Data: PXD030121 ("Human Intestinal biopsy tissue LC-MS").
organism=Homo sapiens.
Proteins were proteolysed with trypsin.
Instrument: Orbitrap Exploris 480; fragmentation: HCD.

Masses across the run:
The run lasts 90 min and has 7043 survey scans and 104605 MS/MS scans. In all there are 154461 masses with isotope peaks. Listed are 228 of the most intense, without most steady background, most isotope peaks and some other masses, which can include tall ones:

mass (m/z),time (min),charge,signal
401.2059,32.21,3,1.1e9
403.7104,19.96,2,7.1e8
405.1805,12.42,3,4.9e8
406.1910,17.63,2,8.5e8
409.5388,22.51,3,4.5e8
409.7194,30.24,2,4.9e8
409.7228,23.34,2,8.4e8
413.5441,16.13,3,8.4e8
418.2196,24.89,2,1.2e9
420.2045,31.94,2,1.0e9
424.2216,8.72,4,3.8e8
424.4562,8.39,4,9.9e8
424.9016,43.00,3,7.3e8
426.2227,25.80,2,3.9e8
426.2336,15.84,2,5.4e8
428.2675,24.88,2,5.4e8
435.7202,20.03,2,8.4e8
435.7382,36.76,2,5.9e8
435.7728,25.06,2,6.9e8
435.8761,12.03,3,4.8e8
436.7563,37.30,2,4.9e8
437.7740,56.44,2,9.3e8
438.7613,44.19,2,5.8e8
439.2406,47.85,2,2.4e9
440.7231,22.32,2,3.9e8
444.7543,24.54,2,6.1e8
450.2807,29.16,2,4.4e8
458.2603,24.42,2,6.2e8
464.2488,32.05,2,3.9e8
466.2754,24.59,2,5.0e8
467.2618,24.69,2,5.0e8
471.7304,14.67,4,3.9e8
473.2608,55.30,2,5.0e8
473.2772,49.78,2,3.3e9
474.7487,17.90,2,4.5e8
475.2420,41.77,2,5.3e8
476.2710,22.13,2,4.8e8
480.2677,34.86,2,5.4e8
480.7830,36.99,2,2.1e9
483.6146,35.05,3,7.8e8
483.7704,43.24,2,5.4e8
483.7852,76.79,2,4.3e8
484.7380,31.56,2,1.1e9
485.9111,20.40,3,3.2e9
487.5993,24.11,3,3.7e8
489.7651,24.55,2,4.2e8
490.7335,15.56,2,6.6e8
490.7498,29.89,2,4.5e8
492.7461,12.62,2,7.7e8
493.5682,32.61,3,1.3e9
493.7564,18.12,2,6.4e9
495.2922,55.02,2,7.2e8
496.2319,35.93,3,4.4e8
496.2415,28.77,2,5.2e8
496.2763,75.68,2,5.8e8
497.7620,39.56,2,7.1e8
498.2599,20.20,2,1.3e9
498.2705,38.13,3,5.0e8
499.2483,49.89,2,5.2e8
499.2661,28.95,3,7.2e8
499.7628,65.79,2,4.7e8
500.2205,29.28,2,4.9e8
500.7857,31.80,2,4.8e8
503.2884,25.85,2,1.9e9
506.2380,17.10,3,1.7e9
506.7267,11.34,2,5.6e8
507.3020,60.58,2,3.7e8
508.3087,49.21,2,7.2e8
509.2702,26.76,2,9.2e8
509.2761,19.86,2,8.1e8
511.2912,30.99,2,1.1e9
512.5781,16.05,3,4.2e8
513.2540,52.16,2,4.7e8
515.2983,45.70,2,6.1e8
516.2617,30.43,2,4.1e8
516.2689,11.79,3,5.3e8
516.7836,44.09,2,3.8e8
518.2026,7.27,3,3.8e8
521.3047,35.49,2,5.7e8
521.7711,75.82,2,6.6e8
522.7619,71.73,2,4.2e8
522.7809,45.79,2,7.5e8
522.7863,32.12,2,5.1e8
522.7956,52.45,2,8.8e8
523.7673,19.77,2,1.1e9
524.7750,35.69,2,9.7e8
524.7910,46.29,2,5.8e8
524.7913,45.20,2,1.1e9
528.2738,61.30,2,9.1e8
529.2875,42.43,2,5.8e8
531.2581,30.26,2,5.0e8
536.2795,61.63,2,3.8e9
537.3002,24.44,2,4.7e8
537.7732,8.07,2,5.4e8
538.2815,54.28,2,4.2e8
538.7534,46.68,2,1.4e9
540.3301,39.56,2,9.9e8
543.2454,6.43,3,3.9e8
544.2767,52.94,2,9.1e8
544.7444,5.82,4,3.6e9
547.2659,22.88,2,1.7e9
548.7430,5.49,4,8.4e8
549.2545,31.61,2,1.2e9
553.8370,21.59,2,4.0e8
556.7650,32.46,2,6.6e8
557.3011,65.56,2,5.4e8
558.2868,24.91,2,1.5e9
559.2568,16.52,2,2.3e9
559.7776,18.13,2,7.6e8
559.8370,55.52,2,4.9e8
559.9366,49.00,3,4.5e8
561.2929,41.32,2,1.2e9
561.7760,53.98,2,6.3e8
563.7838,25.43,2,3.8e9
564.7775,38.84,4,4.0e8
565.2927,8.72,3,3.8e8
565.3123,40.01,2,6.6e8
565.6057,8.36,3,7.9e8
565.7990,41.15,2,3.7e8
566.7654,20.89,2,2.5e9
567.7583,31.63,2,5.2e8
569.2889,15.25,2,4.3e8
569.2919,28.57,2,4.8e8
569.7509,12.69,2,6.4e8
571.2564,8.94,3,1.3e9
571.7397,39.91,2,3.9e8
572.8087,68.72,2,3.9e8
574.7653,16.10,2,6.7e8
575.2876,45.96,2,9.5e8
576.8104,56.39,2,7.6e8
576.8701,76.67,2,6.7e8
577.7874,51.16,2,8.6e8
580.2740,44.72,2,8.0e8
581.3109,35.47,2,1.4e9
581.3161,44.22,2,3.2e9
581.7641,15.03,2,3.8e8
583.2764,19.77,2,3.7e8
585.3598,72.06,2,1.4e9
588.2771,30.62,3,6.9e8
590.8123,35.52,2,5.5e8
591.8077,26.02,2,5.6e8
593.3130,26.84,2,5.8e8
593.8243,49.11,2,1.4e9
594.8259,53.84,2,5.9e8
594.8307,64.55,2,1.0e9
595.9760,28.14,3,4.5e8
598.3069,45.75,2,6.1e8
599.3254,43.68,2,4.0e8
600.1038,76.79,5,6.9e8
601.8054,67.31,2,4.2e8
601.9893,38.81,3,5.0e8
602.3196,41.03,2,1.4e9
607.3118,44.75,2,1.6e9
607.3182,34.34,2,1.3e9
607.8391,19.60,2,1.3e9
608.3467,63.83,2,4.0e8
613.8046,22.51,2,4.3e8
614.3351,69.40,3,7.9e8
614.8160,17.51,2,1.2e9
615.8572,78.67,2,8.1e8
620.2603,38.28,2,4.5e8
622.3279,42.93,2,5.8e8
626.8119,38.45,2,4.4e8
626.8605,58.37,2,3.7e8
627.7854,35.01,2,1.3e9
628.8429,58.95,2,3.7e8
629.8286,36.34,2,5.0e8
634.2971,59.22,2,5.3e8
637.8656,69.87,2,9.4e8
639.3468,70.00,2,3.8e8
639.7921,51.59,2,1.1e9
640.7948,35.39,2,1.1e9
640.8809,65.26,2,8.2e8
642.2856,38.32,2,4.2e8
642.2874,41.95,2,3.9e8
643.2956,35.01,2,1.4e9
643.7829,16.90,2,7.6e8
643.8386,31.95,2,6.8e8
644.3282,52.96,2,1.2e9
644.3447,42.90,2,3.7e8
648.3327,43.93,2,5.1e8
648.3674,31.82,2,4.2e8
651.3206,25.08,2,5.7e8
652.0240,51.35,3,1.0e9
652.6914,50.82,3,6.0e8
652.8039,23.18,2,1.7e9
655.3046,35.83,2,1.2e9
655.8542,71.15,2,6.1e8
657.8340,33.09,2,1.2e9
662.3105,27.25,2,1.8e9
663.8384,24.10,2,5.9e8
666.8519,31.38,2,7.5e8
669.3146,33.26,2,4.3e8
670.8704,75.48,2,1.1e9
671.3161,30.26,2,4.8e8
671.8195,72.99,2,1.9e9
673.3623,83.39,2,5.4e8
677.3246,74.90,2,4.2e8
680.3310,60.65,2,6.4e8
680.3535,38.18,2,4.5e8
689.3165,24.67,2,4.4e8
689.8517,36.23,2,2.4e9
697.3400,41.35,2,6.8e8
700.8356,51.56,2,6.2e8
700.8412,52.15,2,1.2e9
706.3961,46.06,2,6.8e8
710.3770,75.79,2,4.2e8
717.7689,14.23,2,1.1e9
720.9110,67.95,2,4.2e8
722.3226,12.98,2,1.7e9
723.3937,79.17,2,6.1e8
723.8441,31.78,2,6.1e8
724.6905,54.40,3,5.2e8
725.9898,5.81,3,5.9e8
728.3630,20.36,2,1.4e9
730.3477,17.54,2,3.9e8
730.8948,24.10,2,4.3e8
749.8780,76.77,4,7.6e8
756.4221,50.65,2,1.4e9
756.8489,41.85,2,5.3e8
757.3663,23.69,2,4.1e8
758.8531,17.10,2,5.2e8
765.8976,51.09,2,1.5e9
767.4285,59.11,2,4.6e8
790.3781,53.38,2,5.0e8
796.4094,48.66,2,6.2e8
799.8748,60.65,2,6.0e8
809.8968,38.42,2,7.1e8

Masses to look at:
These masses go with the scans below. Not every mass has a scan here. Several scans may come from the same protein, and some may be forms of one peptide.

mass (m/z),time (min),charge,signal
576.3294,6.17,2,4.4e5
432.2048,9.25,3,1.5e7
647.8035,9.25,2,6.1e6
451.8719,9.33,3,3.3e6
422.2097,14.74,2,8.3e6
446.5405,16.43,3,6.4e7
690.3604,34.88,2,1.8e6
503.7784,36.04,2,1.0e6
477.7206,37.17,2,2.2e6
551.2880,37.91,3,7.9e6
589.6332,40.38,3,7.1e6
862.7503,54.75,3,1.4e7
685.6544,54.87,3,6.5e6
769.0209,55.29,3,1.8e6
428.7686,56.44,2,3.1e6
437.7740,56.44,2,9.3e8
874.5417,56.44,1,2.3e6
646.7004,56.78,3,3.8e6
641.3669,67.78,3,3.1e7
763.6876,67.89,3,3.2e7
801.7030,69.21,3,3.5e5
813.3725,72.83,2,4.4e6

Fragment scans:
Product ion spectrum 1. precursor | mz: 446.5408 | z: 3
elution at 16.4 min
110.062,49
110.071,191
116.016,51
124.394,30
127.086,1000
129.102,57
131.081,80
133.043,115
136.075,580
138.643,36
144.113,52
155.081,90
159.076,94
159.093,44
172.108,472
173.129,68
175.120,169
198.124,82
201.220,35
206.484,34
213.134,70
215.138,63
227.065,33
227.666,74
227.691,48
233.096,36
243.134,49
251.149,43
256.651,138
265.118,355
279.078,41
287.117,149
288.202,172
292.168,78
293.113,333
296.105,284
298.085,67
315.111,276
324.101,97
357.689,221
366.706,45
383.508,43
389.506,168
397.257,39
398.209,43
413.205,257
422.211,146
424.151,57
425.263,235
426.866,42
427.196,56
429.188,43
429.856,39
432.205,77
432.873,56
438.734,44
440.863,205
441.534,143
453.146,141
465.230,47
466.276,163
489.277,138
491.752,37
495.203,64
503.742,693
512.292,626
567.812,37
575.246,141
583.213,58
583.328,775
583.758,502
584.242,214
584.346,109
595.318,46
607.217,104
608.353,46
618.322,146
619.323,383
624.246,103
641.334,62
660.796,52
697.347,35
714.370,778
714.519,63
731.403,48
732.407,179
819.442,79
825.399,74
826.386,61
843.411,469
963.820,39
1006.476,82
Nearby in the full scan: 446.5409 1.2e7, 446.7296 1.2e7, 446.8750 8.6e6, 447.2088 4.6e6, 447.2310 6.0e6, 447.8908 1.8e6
Top candidate: (carb)-KC(cam)YEMASHLR (45%); else K(carb)C(cam)YEMASHLR (40%)
Assigned peaks, taking the likeliest candidate: 110.071 is imm. H | 131.081 is internal AS-28 | 133.043 is imm. C(cam) | 136.075 is imm. Y | 144.113 is a1 | 159.076 is internal AS | 172.108 is b1 | 175.120 is y1 | 213.134 is y3^2 | 251.149 is internal HL | 256.651 is y4^2 | 265.118 is internal YE-28 | 288.202 is y2 | 292.168 is y5^2 | 293.113 is internal YE | 296.105 is internal C(cam)Y-28 | 315.111 is b2-17 | 324.101 is internal C(cam)Y | 357.689 is y6^2 | 389.506 is y9^3 | 413.205 is y7-18^2 | 422.211 is y7^2 | 424.151 is internal YEM | 425.263 is y3 | 440.863 is precursor-17^3 | 453.146 is internal C(cam)YE | 495.203 is b3 | 503.742 is y8^2 | 512.292 is y4 | 575.246 is y9-17^2 | 583.328 is y5 | 583.758 is y9^2 | 607.217 is b4-17 | 624.246 is b4 | 697.347 is y6-17 | 714.370 is y6 | 825.399 is y7-18 | 826.386 is y7-17 | 843.411 is y7 | 1006.476 is y8

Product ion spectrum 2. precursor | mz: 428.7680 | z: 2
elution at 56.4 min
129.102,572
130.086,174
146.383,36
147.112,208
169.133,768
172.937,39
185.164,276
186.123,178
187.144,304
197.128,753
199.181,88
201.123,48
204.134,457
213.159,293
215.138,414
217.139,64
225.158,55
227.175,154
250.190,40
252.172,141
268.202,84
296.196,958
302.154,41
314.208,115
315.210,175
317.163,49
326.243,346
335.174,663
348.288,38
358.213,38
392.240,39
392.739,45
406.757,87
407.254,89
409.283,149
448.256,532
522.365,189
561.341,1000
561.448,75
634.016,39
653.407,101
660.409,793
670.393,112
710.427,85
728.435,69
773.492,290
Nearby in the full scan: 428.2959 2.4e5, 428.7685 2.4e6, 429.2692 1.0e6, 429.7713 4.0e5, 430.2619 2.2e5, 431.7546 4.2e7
Top candidate: T(-h2o)LVLLMGK (90%)
Assigned peaks: 129.102 is y1-18 | 130.086 is y1-17 | 147.112 is y1 | 169.133 is a2 | 185.164 is internal LV-28 | 186.123 is y2-18 | 197.128 is b2 | 199.181 is internal LL-28 | 204.134 is y2 | 213.159 is internal LV | 227.175 is internal LL | 268.202 is a3 | 296.196 is b3 | 302.154 is internal LMG | 317.163 is y3-18 | 326.243 is internal LVL | 335.174 is y3 | 358.213 is internal LLM | 409.283 is b4 | 448.256 is y4 | 522.365 is b5 | 561.341 is y5 | 653.407 is b6 | 660.409 is y6 | 710.427 is b7 | 773.492 is y7

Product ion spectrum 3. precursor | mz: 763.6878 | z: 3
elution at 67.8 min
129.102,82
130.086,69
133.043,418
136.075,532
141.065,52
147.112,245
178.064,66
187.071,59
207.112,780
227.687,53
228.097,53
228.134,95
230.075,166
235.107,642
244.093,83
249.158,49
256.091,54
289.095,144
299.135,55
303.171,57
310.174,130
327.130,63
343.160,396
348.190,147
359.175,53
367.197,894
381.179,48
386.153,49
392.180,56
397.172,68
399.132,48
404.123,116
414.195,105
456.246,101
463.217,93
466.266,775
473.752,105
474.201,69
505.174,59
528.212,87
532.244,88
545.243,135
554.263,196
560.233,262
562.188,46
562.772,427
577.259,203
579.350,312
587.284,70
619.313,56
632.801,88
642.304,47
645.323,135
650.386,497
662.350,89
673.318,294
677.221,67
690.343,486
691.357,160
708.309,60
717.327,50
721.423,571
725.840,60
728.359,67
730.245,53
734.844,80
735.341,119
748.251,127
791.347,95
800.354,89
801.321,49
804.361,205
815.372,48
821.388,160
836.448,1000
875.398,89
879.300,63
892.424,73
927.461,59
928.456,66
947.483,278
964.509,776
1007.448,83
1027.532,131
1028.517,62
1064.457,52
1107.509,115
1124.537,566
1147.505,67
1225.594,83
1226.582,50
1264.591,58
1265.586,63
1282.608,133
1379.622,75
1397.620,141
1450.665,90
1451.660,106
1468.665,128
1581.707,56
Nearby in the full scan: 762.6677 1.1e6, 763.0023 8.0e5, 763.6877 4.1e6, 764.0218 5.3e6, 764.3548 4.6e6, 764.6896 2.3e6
Top candidate: AYIDNLMADGTC(cam)QDAAIVGYK (99%)
Assigned peaks: 129.102 is y1-18 | 130.086 is y1-17 | 133.043 is imm. C(cam) | 136.075 is imm. Y | 147.112 is y1 | 187.071 is internal AD | 207.112 is a2 | 228.134 is internal NL | 230.075 is internal DN | 235.107 is b2 | 244.093 is internal QD | 289.095 is internal C(cam)Q | 310.174 is y2 | 343.160 is internal IDN | 348.190 is b3 | 359.175 is internal NLM | 367.197 is y3 | 392.180 is internal YID | 404.123 is internal C(cam)QD | 456.246 is internal IDNL | 463.217 is b4 | 466.266 is y4 | 473.752 is y9-18^2 | 474.201 is internal DNLM | 505.174 is internal TC(cam)QD | 554.263 is y10-17^2 | 560.233 is b5-17 | 562.772 is y10^2 | 577.259 is b5 | 579.350 is y5 | 632.801 is y12-18^2 | 650.386 is y6 | 662.350 is a6 | 673.318 is b6-17 | 690.343 is b6 | 721.423 is y7 | 725.840 is y14-18^2 | 734.844 is y14^2 | 735.341 is y14^2+i | 791.347 is y15-18^2 | 800.354 is y15^2 | 804.361 is b7-17 | 821.388 is b7 | 836.448 is y8 | 875.398 is b8-17 | 892.424 is b8 | 947.483 is y9-17 | 964.509 is y9 | 1007.448 is b9 | 1064.457 is b10 | 1107.509 is y10-17 | 1124.537 is y10 | 1147.505 is b11-18 | 1225.594 is y11 | 1264.591 is y12-18 | 1265.586 is y12-17 | 1282.608 is y12 | 1379.622 is y13-18 | 1397.620 is y13 | 1450.665 is y14-18 | 1451.660 is y14-17 | 1468.665 is y14 | 1581.707 is y15-18

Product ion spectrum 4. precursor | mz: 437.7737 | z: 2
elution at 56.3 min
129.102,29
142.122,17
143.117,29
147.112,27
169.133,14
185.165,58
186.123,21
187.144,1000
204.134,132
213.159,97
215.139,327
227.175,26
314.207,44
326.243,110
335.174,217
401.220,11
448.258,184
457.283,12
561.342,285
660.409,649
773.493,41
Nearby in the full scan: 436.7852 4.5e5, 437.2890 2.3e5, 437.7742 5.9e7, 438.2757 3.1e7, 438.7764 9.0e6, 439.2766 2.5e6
Compared with scan 2, the neutral mass is about 18.01 Da heavier. Recurring here: that scan's y1, y2, y3, y4, y5, y6 and y7. Shifted by that mass: scan 2's b2 to 215.139, b3 to 314.207.
Top candidate: TLVLLMGK (99%)
Assigned peaks: 129.102 is y1-18 | 147.112 is y1 | 185.165 is internal LV-28 | 186.123 is y2-18 | 187.144 is a2 | 204.134 is y2 | 213.159 is internal LV | 215.139 is b2 | 227.175 is internal LL | 314.207 is b3 | 326.243 is internal LVL | 335.174 is y3 | 448.258 is y4 | 457.283 is internal VLLM | 561.342 is y5 | 660.409 is y6 | 773.493 is y7

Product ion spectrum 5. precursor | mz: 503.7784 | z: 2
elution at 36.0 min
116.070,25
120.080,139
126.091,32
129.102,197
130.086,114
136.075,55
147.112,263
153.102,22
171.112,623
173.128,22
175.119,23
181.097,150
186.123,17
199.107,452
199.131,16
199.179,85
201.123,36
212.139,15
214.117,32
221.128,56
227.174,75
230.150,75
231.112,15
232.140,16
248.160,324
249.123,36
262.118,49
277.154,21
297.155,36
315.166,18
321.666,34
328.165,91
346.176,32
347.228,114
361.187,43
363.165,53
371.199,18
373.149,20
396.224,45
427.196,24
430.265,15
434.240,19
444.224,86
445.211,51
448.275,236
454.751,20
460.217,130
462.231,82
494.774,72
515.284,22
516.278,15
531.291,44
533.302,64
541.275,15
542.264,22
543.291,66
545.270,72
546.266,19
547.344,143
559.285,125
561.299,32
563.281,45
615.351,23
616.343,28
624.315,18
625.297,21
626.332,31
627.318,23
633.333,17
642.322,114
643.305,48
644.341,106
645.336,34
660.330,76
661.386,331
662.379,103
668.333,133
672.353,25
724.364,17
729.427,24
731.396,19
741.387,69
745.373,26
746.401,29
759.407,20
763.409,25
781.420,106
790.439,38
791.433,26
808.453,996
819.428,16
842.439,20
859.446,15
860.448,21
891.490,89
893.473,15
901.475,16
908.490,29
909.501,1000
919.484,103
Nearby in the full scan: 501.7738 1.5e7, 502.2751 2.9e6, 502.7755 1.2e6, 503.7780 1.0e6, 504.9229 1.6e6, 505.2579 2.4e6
Top candidate: PTFNVTVTK (99%)
Assigned peaks: 120.080 is imm. F | 129.102 is y1-18 | 130.086 is y1-17 | 147.112 is y1 | 171.112 is a2 | 173.128 is internal VT-28 | 181.097 is b2-18 | 186.123 is internal NV-28 | 199.107 is b2 | 201.123 is internal VT | 214.117 is internal NV | 221.128 is internal TF-28 | 230.150 is y2-18 | 231.112 is internal TF-18 | 248.160 is y2 | 249.123 is internal TF | 262.118 is internal FN | 297.155 is internal NVT-18 | 315.166 is internal NVT | 328.165 is b3-18 | 346.176 is b3 | 347.228 is y3 | 361.187 is internal FNV | 363.165 is internal TFN | 430.265 is y4-18 | 448.275 is y4 | 460.217 is b4 | 462.231 is internal TFNV | 494.774 is precursor-18^2 | 531.291 is a5 | 541.275 is b5-18 | 542.264 is b5-17 | 547.344 is y5 | 559.285 is b5 | 642.322 is b6-18 | 643.305 is b6-17 | 660.330 is b6 | 661.386 is y6 | 741.387 is b7-18 | 759.407 is b7 | 790.439 is y7-18 | 791.433 is y7-17 | 808.453 is y7 | 842.439 is b8-18 | 860.448 is b8 | 891.490 is y8-18 | 909.501 is y8

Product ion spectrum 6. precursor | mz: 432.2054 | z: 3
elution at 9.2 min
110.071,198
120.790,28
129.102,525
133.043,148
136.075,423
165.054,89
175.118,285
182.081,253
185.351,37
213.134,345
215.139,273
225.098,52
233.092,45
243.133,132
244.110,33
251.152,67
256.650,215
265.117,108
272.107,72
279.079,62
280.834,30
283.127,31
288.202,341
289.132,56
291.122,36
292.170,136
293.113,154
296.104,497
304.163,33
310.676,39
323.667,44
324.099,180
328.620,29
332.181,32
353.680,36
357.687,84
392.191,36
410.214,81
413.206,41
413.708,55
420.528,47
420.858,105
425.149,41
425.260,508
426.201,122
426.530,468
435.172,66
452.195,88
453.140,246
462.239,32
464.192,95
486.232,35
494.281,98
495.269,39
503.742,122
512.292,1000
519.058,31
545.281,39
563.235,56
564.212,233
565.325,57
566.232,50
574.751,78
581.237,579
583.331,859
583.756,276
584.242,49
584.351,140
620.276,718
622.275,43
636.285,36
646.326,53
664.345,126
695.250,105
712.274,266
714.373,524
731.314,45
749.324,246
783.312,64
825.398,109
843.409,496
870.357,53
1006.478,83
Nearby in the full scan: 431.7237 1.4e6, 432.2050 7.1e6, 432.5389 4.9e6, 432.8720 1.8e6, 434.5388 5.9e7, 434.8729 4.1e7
Top candidate: KC(cam)YEMASHLR (99%)
Assigned peaks: 110.071 is imm. H | 133.043 is imm. C(cam) | 136.075 is imm. Y | 175.118 is y1 | 213.134 is y3^2 | 225.098 is internal SH | 251.152 is internal HL | 256.650 is y4^2 | 265.117 is internal YE-28 | 272.107 is b2-17 | 288.202 is y2 | 289.132 is b2 | 291.122 is b4^2 | 292.170 is y5^2 | 293.113 is internal YE | 296.104 is internal C(cam)Y-28 | 324.099 is internal C(cam)Y | 357.687 is y6^2 | 413.206 is y7-18^2 | 425.260 is y3 | 426.201 is precursor-18^3 | 426.530 is precursor-17^3 | 435.172 is b3-17 | 452.195 is b3 | 453.140 is internal C(cam)YE | 494.281 is y4-18 | 495.269 is y4-17 | 503.742 is y8^2 | 512.292 is y4 | 563.235 is b4-18 | 564.212 is b4-17 | 565.325 is y5-18 | 574.751 is y9-18^2 | 581.237 is b4 | 583.331 is y5 | 583.756 is y9^2 | 695.250 is b5-17 | 712.274 is b5 | 714.373 is y6 | 783.312 is b6 | 825.398 is y7-18 | 843.409 is y7 | 870.357 is b7 | 1006.478 is y8

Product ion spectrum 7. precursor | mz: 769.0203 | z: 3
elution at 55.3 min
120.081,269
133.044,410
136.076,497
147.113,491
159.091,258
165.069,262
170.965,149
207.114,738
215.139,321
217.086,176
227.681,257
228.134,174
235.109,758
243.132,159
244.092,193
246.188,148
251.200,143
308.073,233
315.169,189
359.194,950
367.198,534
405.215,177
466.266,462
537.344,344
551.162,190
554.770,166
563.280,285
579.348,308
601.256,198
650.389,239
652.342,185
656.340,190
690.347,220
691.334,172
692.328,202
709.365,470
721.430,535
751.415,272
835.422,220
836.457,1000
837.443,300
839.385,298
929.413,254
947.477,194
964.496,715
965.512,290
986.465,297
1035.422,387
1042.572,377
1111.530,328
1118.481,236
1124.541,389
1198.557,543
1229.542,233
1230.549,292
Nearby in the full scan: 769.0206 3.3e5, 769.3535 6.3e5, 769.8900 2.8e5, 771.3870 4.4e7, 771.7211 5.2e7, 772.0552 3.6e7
Compared with scan 3, the neutral mass is about 16.00 Da heavier. The peaks in common include that scan's y1, y3, y4, y5, y6, y7, y8 and y10.
Top candidate: AYIDNLM(ox)ADGTC(cam)QDAAIVGYK (99%)
Assigned peaks: 133.044 is imm. C(cam) | 136.076 is imm. Y | 147.113 is y1 | 207.114 is a2 | 235.109 is b2 | 244.092 is internal ADG | 367.198 is y3 | 466.266 is y4 | 579.348 is y5 | 650.389 is y6 | 690.347 is b6 | 721.430 is y7 | 836.457 is y8 | 947.477 is y9-17 | 1124.541 is y10

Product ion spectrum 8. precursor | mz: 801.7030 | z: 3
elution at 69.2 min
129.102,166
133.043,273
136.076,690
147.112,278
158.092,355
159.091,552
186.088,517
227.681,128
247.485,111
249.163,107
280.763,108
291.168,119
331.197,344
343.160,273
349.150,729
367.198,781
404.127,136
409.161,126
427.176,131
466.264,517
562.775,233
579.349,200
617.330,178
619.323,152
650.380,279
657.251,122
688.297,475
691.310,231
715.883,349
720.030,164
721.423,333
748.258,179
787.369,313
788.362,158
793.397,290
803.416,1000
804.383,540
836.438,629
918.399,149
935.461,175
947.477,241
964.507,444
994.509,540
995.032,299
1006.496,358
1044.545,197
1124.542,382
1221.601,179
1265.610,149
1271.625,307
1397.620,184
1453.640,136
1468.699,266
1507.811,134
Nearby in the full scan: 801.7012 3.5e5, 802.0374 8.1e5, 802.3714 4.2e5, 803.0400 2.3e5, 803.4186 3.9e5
Compared with scan 3, this peptide measures about 114.05 Da heavier. Recurring here: that scan's y5, y6, y7, y8, y9, y10, y10^2 and y13. Shifted by that mass: scan 3's b2 to 349.150 (b3 here), b5 to 691.310 (b6 here), b6 to 804.383 (b7 here).
Top candidate: NAYIDNLMADGTC(cam)QDAAIVGYK (99%)
Assigned peaks: 129.102 is y1-18 | 133.043 is imm. C(cam) | 136.076 is imm. Y | 147.112 is y1 | 158.092 is a2 | 186.088 is b2 | 343.160 is internal IDN | 349.150 is b3 | 367.198 is y3 | 466.264 is y4 | 562.775 is y10^2 | 579.349 is y5 | 650.380 is y6 | 691.310 is b6 | 721.423 is y7 | 787.369 is b7-17 | 804.383 is b7 | 836.438 is y8 | 918.399 is b8-17 | 947.477 is y9-17 | 964.507 is y9 | 1124.542 is y10 | 1397.620 is y13 | 1468.699 is y14

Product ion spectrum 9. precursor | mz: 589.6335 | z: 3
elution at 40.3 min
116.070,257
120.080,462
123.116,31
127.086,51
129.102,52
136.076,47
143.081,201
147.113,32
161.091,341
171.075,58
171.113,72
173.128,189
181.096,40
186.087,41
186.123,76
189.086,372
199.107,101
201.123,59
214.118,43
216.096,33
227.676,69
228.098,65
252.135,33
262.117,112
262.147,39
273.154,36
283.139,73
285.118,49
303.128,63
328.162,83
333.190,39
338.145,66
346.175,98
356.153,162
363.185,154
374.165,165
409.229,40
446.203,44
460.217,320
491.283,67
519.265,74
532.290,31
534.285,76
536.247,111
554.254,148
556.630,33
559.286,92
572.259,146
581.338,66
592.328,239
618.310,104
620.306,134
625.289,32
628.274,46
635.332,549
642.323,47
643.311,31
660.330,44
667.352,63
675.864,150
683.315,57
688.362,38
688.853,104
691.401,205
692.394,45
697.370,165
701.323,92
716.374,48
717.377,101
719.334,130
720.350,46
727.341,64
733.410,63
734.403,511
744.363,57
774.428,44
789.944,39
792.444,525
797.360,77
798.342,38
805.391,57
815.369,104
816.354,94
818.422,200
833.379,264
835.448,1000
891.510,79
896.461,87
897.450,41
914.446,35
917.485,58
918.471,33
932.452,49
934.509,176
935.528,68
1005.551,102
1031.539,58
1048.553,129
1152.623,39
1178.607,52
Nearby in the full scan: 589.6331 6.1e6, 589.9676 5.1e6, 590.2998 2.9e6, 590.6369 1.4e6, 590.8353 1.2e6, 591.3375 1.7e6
Top candidate: STGGAPTFNVTVTK(carb)TDK (90%)
Assigned peaks: 120.080 is imm. F | 129.102 is y1-18 | 147.113 is y1 | 161.091 is a2 | 171.075 is b2-18 | 171.113 is internal PT-28 | 173.128 is internal VT-28 | 181.096 is internal PT-18 | 186.087 is internal GGA | 186.123 is internal NV-28 | 189.086 is b2 | 199.107 is internal PT | 201.123 is internal VT | 214.118 is internal NV | 216.096 is internal TGG | 228.098 is b3-18 | 262.117 is internal FN | 273.154 is internal TK(carb) | 283.139 is internal GGAP | 285.118 is b4-18 | 303.128 is b4 | 328.162 is internal PTF-18 | 346.175 is internal PTF | 356.153 is b5-18 | 363.185 is y3 | 374.165 is b5 | 409.229 is y7-18^2 | 460.217 is internal PTFN | 534.285 is y4 | 554.254 is b7-18 | 559.286 is internal PTFNV | 572.259 is b7 | 618.310 is y5-17 | 635.332 is y5 | 660.330 is internal PTFNVT | 688.362 is y12-18^2 | 688.853 is y12-17^2 | 697.370 is y12^2 | 701.323 is b8-18 | 717.377 is y6-17 | 719.334 is b8 | 734.403 is y6 | 744.363 is b15-18^2 | 815.369 is b9-18 | 816.354 is b9-17 | 818.422 is y7-17 | 833.379 is b9 | 835.448 is y7 | 914.446 is b10-18 | 917.485 is y8-17 | 932.452 is b10 | 934.509 is y8 | 1031.539 is y9-17 | 1048.553 is y9 | 1178.607 is y10-17

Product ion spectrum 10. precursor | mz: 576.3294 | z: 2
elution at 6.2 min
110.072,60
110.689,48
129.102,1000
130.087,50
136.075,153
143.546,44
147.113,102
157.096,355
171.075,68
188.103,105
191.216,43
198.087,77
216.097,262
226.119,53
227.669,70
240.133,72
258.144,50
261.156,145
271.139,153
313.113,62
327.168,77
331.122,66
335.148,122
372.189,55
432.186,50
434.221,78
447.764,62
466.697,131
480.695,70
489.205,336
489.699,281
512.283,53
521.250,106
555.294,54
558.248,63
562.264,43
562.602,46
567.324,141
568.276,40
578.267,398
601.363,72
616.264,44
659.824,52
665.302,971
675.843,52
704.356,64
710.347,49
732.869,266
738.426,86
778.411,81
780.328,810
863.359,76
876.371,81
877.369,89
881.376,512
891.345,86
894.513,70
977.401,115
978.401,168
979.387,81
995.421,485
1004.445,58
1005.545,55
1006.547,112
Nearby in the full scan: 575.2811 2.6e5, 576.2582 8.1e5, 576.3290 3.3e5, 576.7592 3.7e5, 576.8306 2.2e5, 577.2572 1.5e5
Top candidate: KEGVHGGLINK (85%)
Assigned peaks: 110.072 is imm. H | 129.102 is y1-18 | 130.087 is y1-17 | 147.113 is y1 | 240.133 is b2-18 | 258.144 is b2 | 261.156 is y2 | 447.764 is y9^2 | 512.283 is y10^2 | 567.324 is precursor-18^2 | 601.363 is y6 | 738.426 is y7 | 778.411 is b8 | 894.513 is y9 | 1005.545 is b10

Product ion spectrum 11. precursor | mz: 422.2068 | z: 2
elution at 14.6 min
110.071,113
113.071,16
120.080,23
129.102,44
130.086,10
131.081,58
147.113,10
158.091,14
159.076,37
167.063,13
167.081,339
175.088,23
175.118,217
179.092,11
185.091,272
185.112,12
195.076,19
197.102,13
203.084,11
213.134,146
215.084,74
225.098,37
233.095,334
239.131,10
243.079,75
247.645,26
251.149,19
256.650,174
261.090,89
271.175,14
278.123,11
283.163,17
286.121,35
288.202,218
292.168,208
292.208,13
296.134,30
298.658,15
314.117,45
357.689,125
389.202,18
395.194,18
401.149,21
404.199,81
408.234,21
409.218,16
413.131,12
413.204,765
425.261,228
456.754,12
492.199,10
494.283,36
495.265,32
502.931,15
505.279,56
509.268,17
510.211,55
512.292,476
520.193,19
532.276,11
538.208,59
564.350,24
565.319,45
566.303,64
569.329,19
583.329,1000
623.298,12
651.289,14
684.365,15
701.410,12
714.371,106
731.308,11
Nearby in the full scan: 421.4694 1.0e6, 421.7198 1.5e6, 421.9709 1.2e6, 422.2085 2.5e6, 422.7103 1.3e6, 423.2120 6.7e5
Compared with scan 6, the neutral mass is about 451.20 Da lighter. Shared peaks include scan 6's y2, y3, y4, y4^2, y5, y5^2, y6 and y6^2.
Top candidate: EMASHLR (90%)
Assigned peaks: 110.071 is imm. H | 131.081 is internal AS-28 | 158.091 is y1-17 | 159.076 is internal AS | 175.088 is internal MA-28 | 175.118 is y1 | 197.102 is internal SH-28 | 203.084 is internal MA | 225.098 is internal SH | 233.095 is a2 | 243.079 is b2-18 | 247.645 is y4-18^2 | 251.149 is internal HL | 256.650 is y4^2 | 261.090 is b2 | 271.175 is y2-17 | 278.123 is internal ASH-18 | 283.163 is y5-18^2 | 288.202 is y2 | 292.168 is y5^2 | 296.134 is internal ASH | 314.117 is b3-18 | 357.689 is y6^2 | 401.149 is b4-18 | 408.234 is y3-17 | 409.218 is internal ASHL | 413.204 is precursor-18^2 | 425.261 is y3 | 494.283 is y4-18 | 495.265 is y4-17 | 512.292 is y4 | 538.208 is b5-18 | 565.319 is y5-18 | 566.303 is y5-17 | 583.329 is y5 | 651.289 is b6-18 | 714.371 is y6

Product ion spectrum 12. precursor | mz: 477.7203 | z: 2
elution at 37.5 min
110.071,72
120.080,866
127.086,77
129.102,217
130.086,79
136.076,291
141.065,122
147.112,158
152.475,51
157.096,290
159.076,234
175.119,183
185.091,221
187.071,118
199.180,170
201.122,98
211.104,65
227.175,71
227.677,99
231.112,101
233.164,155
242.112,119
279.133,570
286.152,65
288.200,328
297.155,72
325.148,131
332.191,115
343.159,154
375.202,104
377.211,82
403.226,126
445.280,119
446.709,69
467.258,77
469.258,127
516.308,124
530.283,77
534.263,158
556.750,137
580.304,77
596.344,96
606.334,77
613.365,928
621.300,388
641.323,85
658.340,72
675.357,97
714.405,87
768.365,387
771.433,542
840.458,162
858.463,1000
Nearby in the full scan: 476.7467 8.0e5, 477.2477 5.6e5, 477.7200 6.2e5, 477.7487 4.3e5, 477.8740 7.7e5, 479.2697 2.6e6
Top candidate: GEFSMDLR (99%)
Assigned peaks: 120.080 is imm. F | 159.076 is a2 | 175.119 is y1 | 187.071 is b2 | 288.200 is y2 | 403.226 is y3 | 534.263 is y4 | 621.300 is y5 | 768.365 is y6

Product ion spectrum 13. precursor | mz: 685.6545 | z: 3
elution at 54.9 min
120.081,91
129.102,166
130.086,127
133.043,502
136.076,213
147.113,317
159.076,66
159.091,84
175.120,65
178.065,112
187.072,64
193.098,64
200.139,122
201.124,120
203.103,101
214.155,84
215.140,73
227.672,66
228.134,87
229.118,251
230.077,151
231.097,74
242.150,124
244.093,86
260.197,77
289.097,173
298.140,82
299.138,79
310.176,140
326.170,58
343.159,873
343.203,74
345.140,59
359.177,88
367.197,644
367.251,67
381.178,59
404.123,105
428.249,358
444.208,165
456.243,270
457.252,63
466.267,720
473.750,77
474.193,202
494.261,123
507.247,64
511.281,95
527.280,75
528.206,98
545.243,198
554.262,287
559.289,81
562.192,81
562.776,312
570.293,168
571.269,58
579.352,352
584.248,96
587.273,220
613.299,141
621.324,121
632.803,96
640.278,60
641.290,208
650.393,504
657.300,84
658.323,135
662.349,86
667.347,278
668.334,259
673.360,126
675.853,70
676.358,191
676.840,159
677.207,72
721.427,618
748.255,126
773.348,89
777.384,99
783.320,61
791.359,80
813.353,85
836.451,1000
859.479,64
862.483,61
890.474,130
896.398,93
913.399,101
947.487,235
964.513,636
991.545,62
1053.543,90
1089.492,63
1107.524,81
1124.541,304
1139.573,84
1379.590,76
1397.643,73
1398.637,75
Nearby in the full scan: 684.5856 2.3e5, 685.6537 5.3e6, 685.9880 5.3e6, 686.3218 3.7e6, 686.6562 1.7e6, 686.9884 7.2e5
Against scan 3, this peptide measures about 234.10 Da lighter. Recurring here: scan 3's y5, y6, y7, y8, y9, y10, y10^2 and y13. Moved by the same mass: scan 3's b4 to 229.118 (b2 here), b5 to 343.159 (b3 here), b6 to 456.243 (b4 here), b8 to 658.323 (b6 here), b9 to 773.348 (b7 here).
Top candidate: IDNLMADGTC(cam)QDAAIVGYK (99%)
Assigned peaks: 129.102 is y1-18 | 130.086 is y1-17 | 133.043 is imm. C(cam) | 136.076 is imm. Y | 147.113 is y1 | 159.076 is internal GT | 187.072 is internal AD | 200.139 is internal NL-28 | 201.124 is a2 | 228.134 is internal NL | 229.118 is b2 | 230.077 is internal DN | 244.093 is internal QD | 289.097 is internal C(cam)Q | 310.176 is y2 | 343.159 is b3 | 345.140 is internal ADGT | 359.177 is internal NLM | 367.197 is y3 | 404.123 is internal C(cam)QD | 428.249 is a4 | 456.243 is b4 | 466.267 is y4 | 473.750 is y9-18^2 | 554.262 is y10-17^2 | 562.776 is y10^2 | 579.352 is y5 | 613.299 is y11^2 | 632.803 is y12-18^2 | 641.290 is b6-17 | 650.393 is y6 | 658.323 is b6 | 721.427 is y7 | 773.348 is b7 | 791.359 is y15-18^2 | 813.353 is b8-17 | 836.451 is y8 | 913.399 is b9-18 | 947.487 is y9-17 | 964.513 is y9 | 1107.524 is y10-17 | 1124.541 is y10 | 1397.643 is y13 | 1398.637 is y13+i

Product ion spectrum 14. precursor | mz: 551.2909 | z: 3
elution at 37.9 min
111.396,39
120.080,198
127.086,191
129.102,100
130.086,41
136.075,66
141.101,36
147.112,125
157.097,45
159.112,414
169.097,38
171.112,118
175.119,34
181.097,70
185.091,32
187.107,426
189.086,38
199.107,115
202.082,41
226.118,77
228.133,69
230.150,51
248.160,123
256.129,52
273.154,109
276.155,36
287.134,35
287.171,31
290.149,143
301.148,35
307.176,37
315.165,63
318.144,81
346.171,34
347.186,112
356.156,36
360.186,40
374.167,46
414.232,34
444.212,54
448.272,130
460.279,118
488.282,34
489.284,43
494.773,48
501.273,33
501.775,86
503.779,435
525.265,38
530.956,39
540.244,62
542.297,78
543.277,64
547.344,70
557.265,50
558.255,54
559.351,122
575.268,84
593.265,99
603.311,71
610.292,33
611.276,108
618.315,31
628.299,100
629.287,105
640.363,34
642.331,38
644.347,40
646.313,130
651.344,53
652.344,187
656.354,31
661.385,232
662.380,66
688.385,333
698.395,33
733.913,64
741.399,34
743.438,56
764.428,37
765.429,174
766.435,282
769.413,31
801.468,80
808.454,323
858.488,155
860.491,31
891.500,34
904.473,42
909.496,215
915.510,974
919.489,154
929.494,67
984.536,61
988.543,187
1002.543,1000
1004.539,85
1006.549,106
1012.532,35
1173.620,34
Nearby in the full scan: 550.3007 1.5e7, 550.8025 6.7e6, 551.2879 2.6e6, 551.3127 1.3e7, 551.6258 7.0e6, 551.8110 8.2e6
Against scan 5, this peptide measures about 645.31 Da heavier. The peaks in common include scan 5's y1, y2, y4, y5, y6, y7 and y8.
Top candidate: TK(carb)STGGAPTFNVTVTK (85%); else (carb)-TKSTGGAPTFNVTVTK (5%)
Assigned peaks, taking the likeliest candidate: 120.080 is imm. F | 129.102 is y1-18 | 130.086 is y1-17 | 147.112 is y1 | 226.118 is internal GAP | 230.150 is y2-18 | 248.160 is y2 | 256.129 is b2-17 | 273.154 is b2 | 287.134 is internal TGGA | 315.165 is internal NVT | 360.186 is b3 | 414.232 is internal NVTV | 444.212 is b4-17 | 448.272 is y4 | 494.773 is y9-18^2 | 503.779 is y9^2 | 547.344 is y5 | 557.265 is b6-18 | 558.255 is b6-17 | 575.268 is b6 | 618.315 is a7 | 628.299 is b7-18 | 629.287 is b7-17 | 646.313 is b7 | 661.385 is y6 | 808.454 is y7 | 891.500 is y8-18 | 909.496 is y8 | 988.543 is y9-18 | 1006.549 is y9 | 1173.620 is y12-18

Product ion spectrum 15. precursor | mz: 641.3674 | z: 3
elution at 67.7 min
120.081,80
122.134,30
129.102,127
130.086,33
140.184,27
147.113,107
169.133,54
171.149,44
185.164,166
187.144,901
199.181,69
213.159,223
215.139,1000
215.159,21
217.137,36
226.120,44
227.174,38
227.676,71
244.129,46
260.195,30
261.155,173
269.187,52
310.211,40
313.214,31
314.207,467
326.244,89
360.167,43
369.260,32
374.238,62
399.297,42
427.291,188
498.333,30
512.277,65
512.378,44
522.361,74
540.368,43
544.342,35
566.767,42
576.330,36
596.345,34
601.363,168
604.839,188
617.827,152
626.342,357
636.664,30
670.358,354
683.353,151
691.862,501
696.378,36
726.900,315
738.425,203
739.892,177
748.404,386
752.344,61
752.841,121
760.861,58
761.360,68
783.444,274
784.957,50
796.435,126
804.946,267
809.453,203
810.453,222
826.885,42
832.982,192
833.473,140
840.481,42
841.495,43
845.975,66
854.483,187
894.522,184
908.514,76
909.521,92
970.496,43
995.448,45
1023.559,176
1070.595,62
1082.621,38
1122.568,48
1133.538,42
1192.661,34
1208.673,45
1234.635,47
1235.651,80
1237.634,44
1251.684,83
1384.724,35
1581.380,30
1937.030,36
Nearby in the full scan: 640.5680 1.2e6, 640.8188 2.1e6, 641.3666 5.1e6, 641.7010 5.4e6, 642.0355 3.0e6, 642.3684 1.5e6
Against scan 10, this peptide measures about 770.44 Da heavier. Shared peaks include scan 10's y1, y2, y6, y7 and y10^2.
Top candidate: TLVLLMGK(carb)EGVHGGLINK (80%)
Assigned peaks: 129.102 is y1-18 | 130.086 is y1-17 | 147.113 is y1 | 185.164 is internal LV-28 | 187.144 is a2 | 199.181 is internal LL-28 | 213.159 is internal LV | 215.139 is b2 | 227.174 is internal LL | 244.129 is y2-17 | 261.155 is y2 | 314.207 is b3 | 326.244 is internal LVL | 360.167 is internal MGK(carb) | 374.238 is y3 | 399.297 is a4 | 427.291 is b4 | 512.277 is y10^2 | 522.361 is b5-18 | 544.342 is y5 | 601.363 is y6 | 617.827 is y12-17^2 | 626.342 is y12^2 | 683.353 is y13-17^2 | 691.862 is y13^2 | 738.425 is y7 | 739.892 is y14-17^2 | 748.404 is y14^2 | 796.435 is y15-17^2 | 804.946 is y15^2 | 854.483 is y16^2 | 1023.559 is y10 | 1251.684 is y12

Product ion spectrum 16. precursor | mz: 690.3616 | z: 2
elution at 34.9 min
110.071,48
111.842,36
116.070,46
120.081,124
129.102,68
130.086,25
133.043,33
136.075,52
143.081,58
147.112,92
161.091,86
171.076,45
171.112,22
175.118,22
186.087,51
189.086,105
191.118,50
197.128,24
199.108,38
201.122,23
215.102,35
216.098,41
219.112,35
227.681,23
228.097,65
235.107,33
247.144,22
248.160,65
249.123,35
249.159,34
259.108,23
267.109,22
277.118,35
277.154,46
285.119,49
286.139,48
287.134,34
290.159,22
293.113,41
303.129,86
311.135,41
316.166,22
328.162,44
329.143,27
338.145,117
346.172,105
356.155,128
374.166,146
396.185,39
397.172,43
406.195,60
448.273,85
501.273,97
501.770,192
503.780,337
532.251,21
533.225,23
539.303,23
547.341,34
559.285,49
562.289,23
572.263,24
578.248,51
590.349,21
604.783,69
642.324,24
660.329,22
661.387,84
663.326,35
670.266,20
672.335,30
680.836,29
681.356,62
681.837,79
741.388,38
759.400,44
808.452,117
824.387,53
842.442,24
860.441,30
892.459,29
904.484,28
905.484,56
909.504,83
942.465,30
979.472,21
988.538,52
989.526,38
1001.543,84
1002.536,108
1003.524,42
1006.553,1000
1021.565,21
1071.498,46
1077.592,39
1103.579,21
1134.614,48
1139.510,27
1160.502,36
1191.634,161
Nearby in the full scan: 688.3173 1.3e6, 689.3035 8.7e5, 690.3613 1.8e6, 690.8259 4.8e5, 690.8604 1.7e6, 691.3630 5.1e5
Relative to scan 5, this peptide measures about 373.17 Da heavier. The peaks in common include that scan's y1, y2, y4, y5, y6, y7 and y8. Moved by the same mass: scan 5's b2 to 572.263 (b7 here).
Top candidate: STGGAPTFNVTVTK (99%)
Assigned peaks: 120.081 is imm. F | 129.102 is y1-18 | 130.086 is y1-17 | 147.112 is y1 | 161.091 is a2 | 171.076 is b2-18 | 171.112 is internal PT-28 | 186.087 is internal GGA | 189.086 is b2 | 199.108 is internal PT | 201.122 is internal VT | 216.098 is internal TGG | 228.097 is b3-18 | 248.160 is y2 | 249.123 is internal TF | 285.119 is b4-18 | 287.134 is internal TGGA | 303.129 is b4 | 346.172 is a5 | 356.155 is b5-18 | 374.166 is b5 | 448.273 is y4 | 503.780 is y9^2 | 539.303 is y10^2 | 547.341 is y5 | 559.285 is internal PTFNV | 572.263 is b7 | 660.329 is internal PTFNVT | 661.387 is y6 | 681.356 is precursor-18^2 | 808.452 is y7 | 909.504 is y8 | 988.538 is y9-18 | 989.526 is y9-17 | 1006.553 is y9 | 1077.592 is y10 | 1134.614 is y11 | 1191.634 is y12

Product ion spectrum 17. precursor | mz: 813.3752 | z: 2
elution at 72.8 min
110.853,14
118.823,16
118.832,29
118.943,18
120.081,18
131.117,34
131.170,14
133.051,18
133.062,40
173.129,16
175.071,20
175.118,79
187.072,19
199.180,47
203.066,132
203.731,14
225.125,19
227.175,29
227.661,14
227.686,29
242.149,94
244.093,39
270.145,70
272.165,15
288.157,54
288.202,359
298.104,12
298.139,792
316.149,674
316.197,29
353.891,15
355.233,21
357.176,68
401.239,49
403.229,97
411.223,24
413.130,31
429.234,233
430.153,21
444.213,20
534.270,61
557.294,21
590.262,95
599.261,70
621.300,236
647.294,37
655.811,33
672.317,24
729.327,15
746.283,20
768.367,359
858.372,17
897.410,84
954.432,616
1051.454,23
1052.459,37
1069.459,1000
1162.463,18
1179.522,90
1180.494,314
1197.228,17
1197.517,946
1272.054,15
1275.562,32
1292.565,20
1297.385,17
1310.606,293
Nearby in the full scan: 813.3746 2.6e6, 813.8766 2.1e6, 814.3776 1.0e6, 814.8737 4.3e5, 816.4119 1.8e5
Compared with scan 12, the neutral mass is about 671.31 Da heavier. Shared peaks include that scan's y1, y2, y3, y4, y5 and y6.
Top candidate: DSLLQDGEFSMDLR (99%)
Assigned peaks: 120.081 is imm. F | 175.071 is a2 | 175.118 is y1 | 187.072 is internal GE | 199.180 is internal LL-28 | 203.066 is b2 | 227.175 is internal LL | 242.149 is internal LQ | 244.093 is internal QD | 288.157 is a3 | 288.202 is y2 | 298.139 is b3-18 | 316.149 is b3 | 355.233 is internal LLQ | 357.176 is internal LQD | 401.239 is a4 | 403.229 is y3 | 411.223 is b4-18 | 429.234 is b4 | 430.153 is internal QDGE | 534.270 is y4 | 557.294 is b5 | 590.262 is y10-18^2 | 599.261 is y10^2 | 621.300 is y5 | 647.294 is y11-17^2 | 672.317 is b6 | 768.367 is y6 | 897.410 is y7 | 954.432 is y8 | 1051.454 is y9-18 | 1069.459 is y9 | 1180.494 is y10-17 | 1197.517 is y10 | 1310.606 is y11

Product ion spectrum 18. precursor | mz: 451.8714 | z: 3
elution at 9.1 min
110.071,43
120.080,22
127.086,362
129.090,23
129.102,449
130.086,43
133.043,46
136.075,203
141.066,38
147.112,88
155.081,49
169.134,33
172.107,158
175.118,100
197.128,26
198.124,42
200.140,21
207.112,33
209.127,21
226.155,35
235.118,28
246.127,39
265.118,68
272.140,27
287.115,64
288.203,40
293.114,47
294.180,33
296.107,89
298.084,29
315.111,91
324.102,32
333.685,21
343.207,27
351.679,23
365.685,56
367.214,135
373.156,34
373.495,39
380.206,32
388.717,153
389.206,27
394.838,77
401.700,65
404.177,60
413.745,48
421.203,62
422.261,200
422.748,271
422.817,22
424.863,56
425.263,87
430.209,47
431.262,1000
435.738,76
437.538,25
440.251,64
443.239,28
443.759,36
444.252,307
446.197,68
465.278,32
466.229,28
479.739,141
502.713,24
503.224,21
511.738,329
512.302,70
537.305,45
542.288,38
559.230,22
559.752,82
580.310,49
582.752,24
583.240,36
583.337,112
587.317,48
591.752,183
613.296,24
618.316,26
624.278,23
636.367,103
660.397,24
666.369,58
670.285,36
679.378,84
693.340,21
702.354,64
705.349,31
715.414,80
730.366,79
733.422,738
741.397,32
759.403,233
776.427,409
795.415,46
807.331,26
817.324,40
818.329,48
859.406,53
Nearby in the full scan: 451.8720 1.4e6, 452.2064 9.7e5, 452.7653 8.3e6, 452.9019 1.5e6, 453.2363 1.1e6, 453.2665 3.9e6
Relative to scan 6, this peptide measures about 59.00 Da heavier. Shared peaks include that scan's y1, y2, y3, y4 and y5.
Top candidate: K(carb)C(cam)YEM(ox)ASHLR (90%)
Assigned peaks: 110.071 is imm. H | 133.043 is imm. C(cam) | 136.075 is imm. Y | 175.118 is y1 | 288.203 is y2 | 315.111 is b2-17 | 333.685 is y6-64^2 | 365.685 is y6^2 | 394.838 is y9^3 | 421.203 is y7-18^2 | 425.263 is y3 | 430.209 is y7^2 | 446.197 is precursor-17^3 | 479.739 is y8-64^2 | 503.224 is y8-17^2 | 511.738 is y8^2 | 512.302 is y4 | 559.752 is y9-64^2 | 582.752 is y9-18^2 | 583.240 is y9-17^2 | 583.337 is y5 | 591.752 is y9^2 | 666.369 is y6-64 | 730.366 is y6 | 795.415 is y7-64 | 859.406 is y7

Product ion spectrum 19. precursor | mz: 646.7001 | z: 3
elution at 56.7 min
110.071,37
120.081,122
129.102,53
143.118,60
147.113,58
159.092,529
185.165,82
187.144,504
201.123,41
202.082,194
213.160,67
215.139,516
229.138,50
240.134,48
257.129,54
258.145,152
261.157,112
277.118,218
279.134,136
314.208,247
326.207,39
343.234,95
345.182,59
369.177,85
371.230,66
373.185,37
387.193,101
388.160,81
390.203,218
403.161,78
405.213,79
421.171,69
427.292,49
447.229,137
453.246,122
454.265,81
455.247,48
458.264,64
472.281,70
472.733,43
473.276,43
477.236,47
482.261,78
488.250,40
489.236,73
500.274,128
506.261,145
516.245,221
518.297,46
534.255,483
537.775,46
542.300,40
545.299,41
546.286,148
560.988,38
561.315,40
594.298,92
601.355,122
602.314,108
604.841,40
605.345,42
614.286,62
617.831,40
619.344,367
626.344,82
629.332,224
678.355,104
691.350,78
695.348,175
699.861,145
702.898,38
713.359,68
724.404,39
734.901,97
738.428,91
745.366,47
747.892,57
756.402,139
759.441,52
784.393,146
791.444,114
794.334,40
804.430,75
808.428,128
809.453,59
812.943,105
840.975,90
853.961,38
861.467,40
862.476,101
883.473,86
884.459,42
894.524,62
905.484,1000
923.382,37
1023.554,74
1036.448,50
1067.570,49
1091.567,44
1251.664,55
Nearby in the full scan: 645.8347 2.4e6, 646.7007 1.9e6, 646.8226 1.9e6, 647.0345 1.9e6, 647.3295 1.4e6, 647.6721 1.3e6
Compared with scan 10, this peptide measures about 786.43 Da heavier. Recurring here: scan 10's y1, y2, y7 and y9.
Top candidate: TLVLLM(ox)GK(carb)EGVHGGLINK (90%)
Assigned peaks: 110.071 is imm. H | 129.102 is y1-18 | 147.113 is y1 | 187.144 is a2 | 215.139 is b2 | 261.157 is y2 | 314.208 is b3 | 427.292 is b4 | 458.264 is b8^2 | 473.276 is internal VLLM(ox) | 542.300 is b10-18^2 | 617.831 is y12-17^2 | 626.344 is y12^2 | 691.350 is y13-17^2 | 699.861 is y13^2 | 724.404 is y14-64^2 | 738.428 is y7 | 747.892 is y14-17^2 | 756.402 is y14^2 | 804.430 is y15-17^2 | 812.943 is y15^2 | 853.961 is y16-17^2 | 862.476 is y16^2 | 894.524 is y9 | 1023.554 is y10 | 1251.664 is y12

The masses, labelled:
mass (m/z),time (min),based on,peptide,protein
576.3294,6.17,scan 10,KEGVHGGLINK,PFN1
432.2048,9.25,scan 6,KC(cam)YEMASHLR,PFN1
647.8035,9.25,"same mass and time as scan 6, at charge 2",KC(cam)YEMASHLR,PFN1
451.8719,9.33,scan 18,K(carb)C(cam)YEM(ox)ASHLR,PFN1
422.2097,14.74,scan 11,EMASHLR,PFN1
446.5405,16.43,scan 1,(carb)-KC(cam)YEMASHLR (site uncertain),PFN1
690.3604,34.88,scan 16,STGGAPTFNVTVTK,PFN1
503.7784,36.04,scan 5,PTFNVTVTK,PFN1
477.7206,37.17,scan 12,GEFSMDLR,PFN1
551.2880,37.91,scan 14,TK(carb)STGGAPTFNVTVTK (site uncertain),PFN1
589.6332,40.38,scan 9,STGGAPTFNVTVTK(carb)TDK,PFN1
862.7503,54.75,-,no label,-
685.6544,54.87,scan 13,IDNLMADGTC(cam)QDAAIVGYK,PFN1
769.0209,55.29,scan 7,AYIDNLM(ox)ADGTC(cam)QDAAIVGYK,PFN1
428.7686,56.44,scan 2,T(-h2o)LVLLMGK,PFN1
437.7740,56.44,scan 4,TLVLLMGK,PFN1
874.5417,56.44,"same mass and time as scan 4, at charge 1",TLVLLMGK,PFN1
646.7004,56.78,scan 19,TLVLLM(ox)GK(carb)EGVHGGLINK,PFN1
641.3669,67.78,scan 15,TLVLLMGK(carb)EGVHGGLINK (uncertain),"PFN1, if the peptide is right"
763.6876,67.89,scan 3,AYIDNLMADGTC(cam)QDAAIVGYK,PFN1
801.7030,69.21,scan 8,NAYIDNLMADGTC(cam)QDAAIVGYK,PFN1
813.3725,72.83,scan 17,DSLLQDGEFSMDLR,PFN1

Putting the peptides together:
- Scans 1, 2, 3, 4, 5, 6, 7, 8, 9, 10, 11, 12, 13, 14, 16, 17, 18 and 19: 14 peptides of Profilin-1 (PFN1, P07737). These scans cover residues 5-26 and 76-136 of its 140 residues. Scan 15 may belong here too.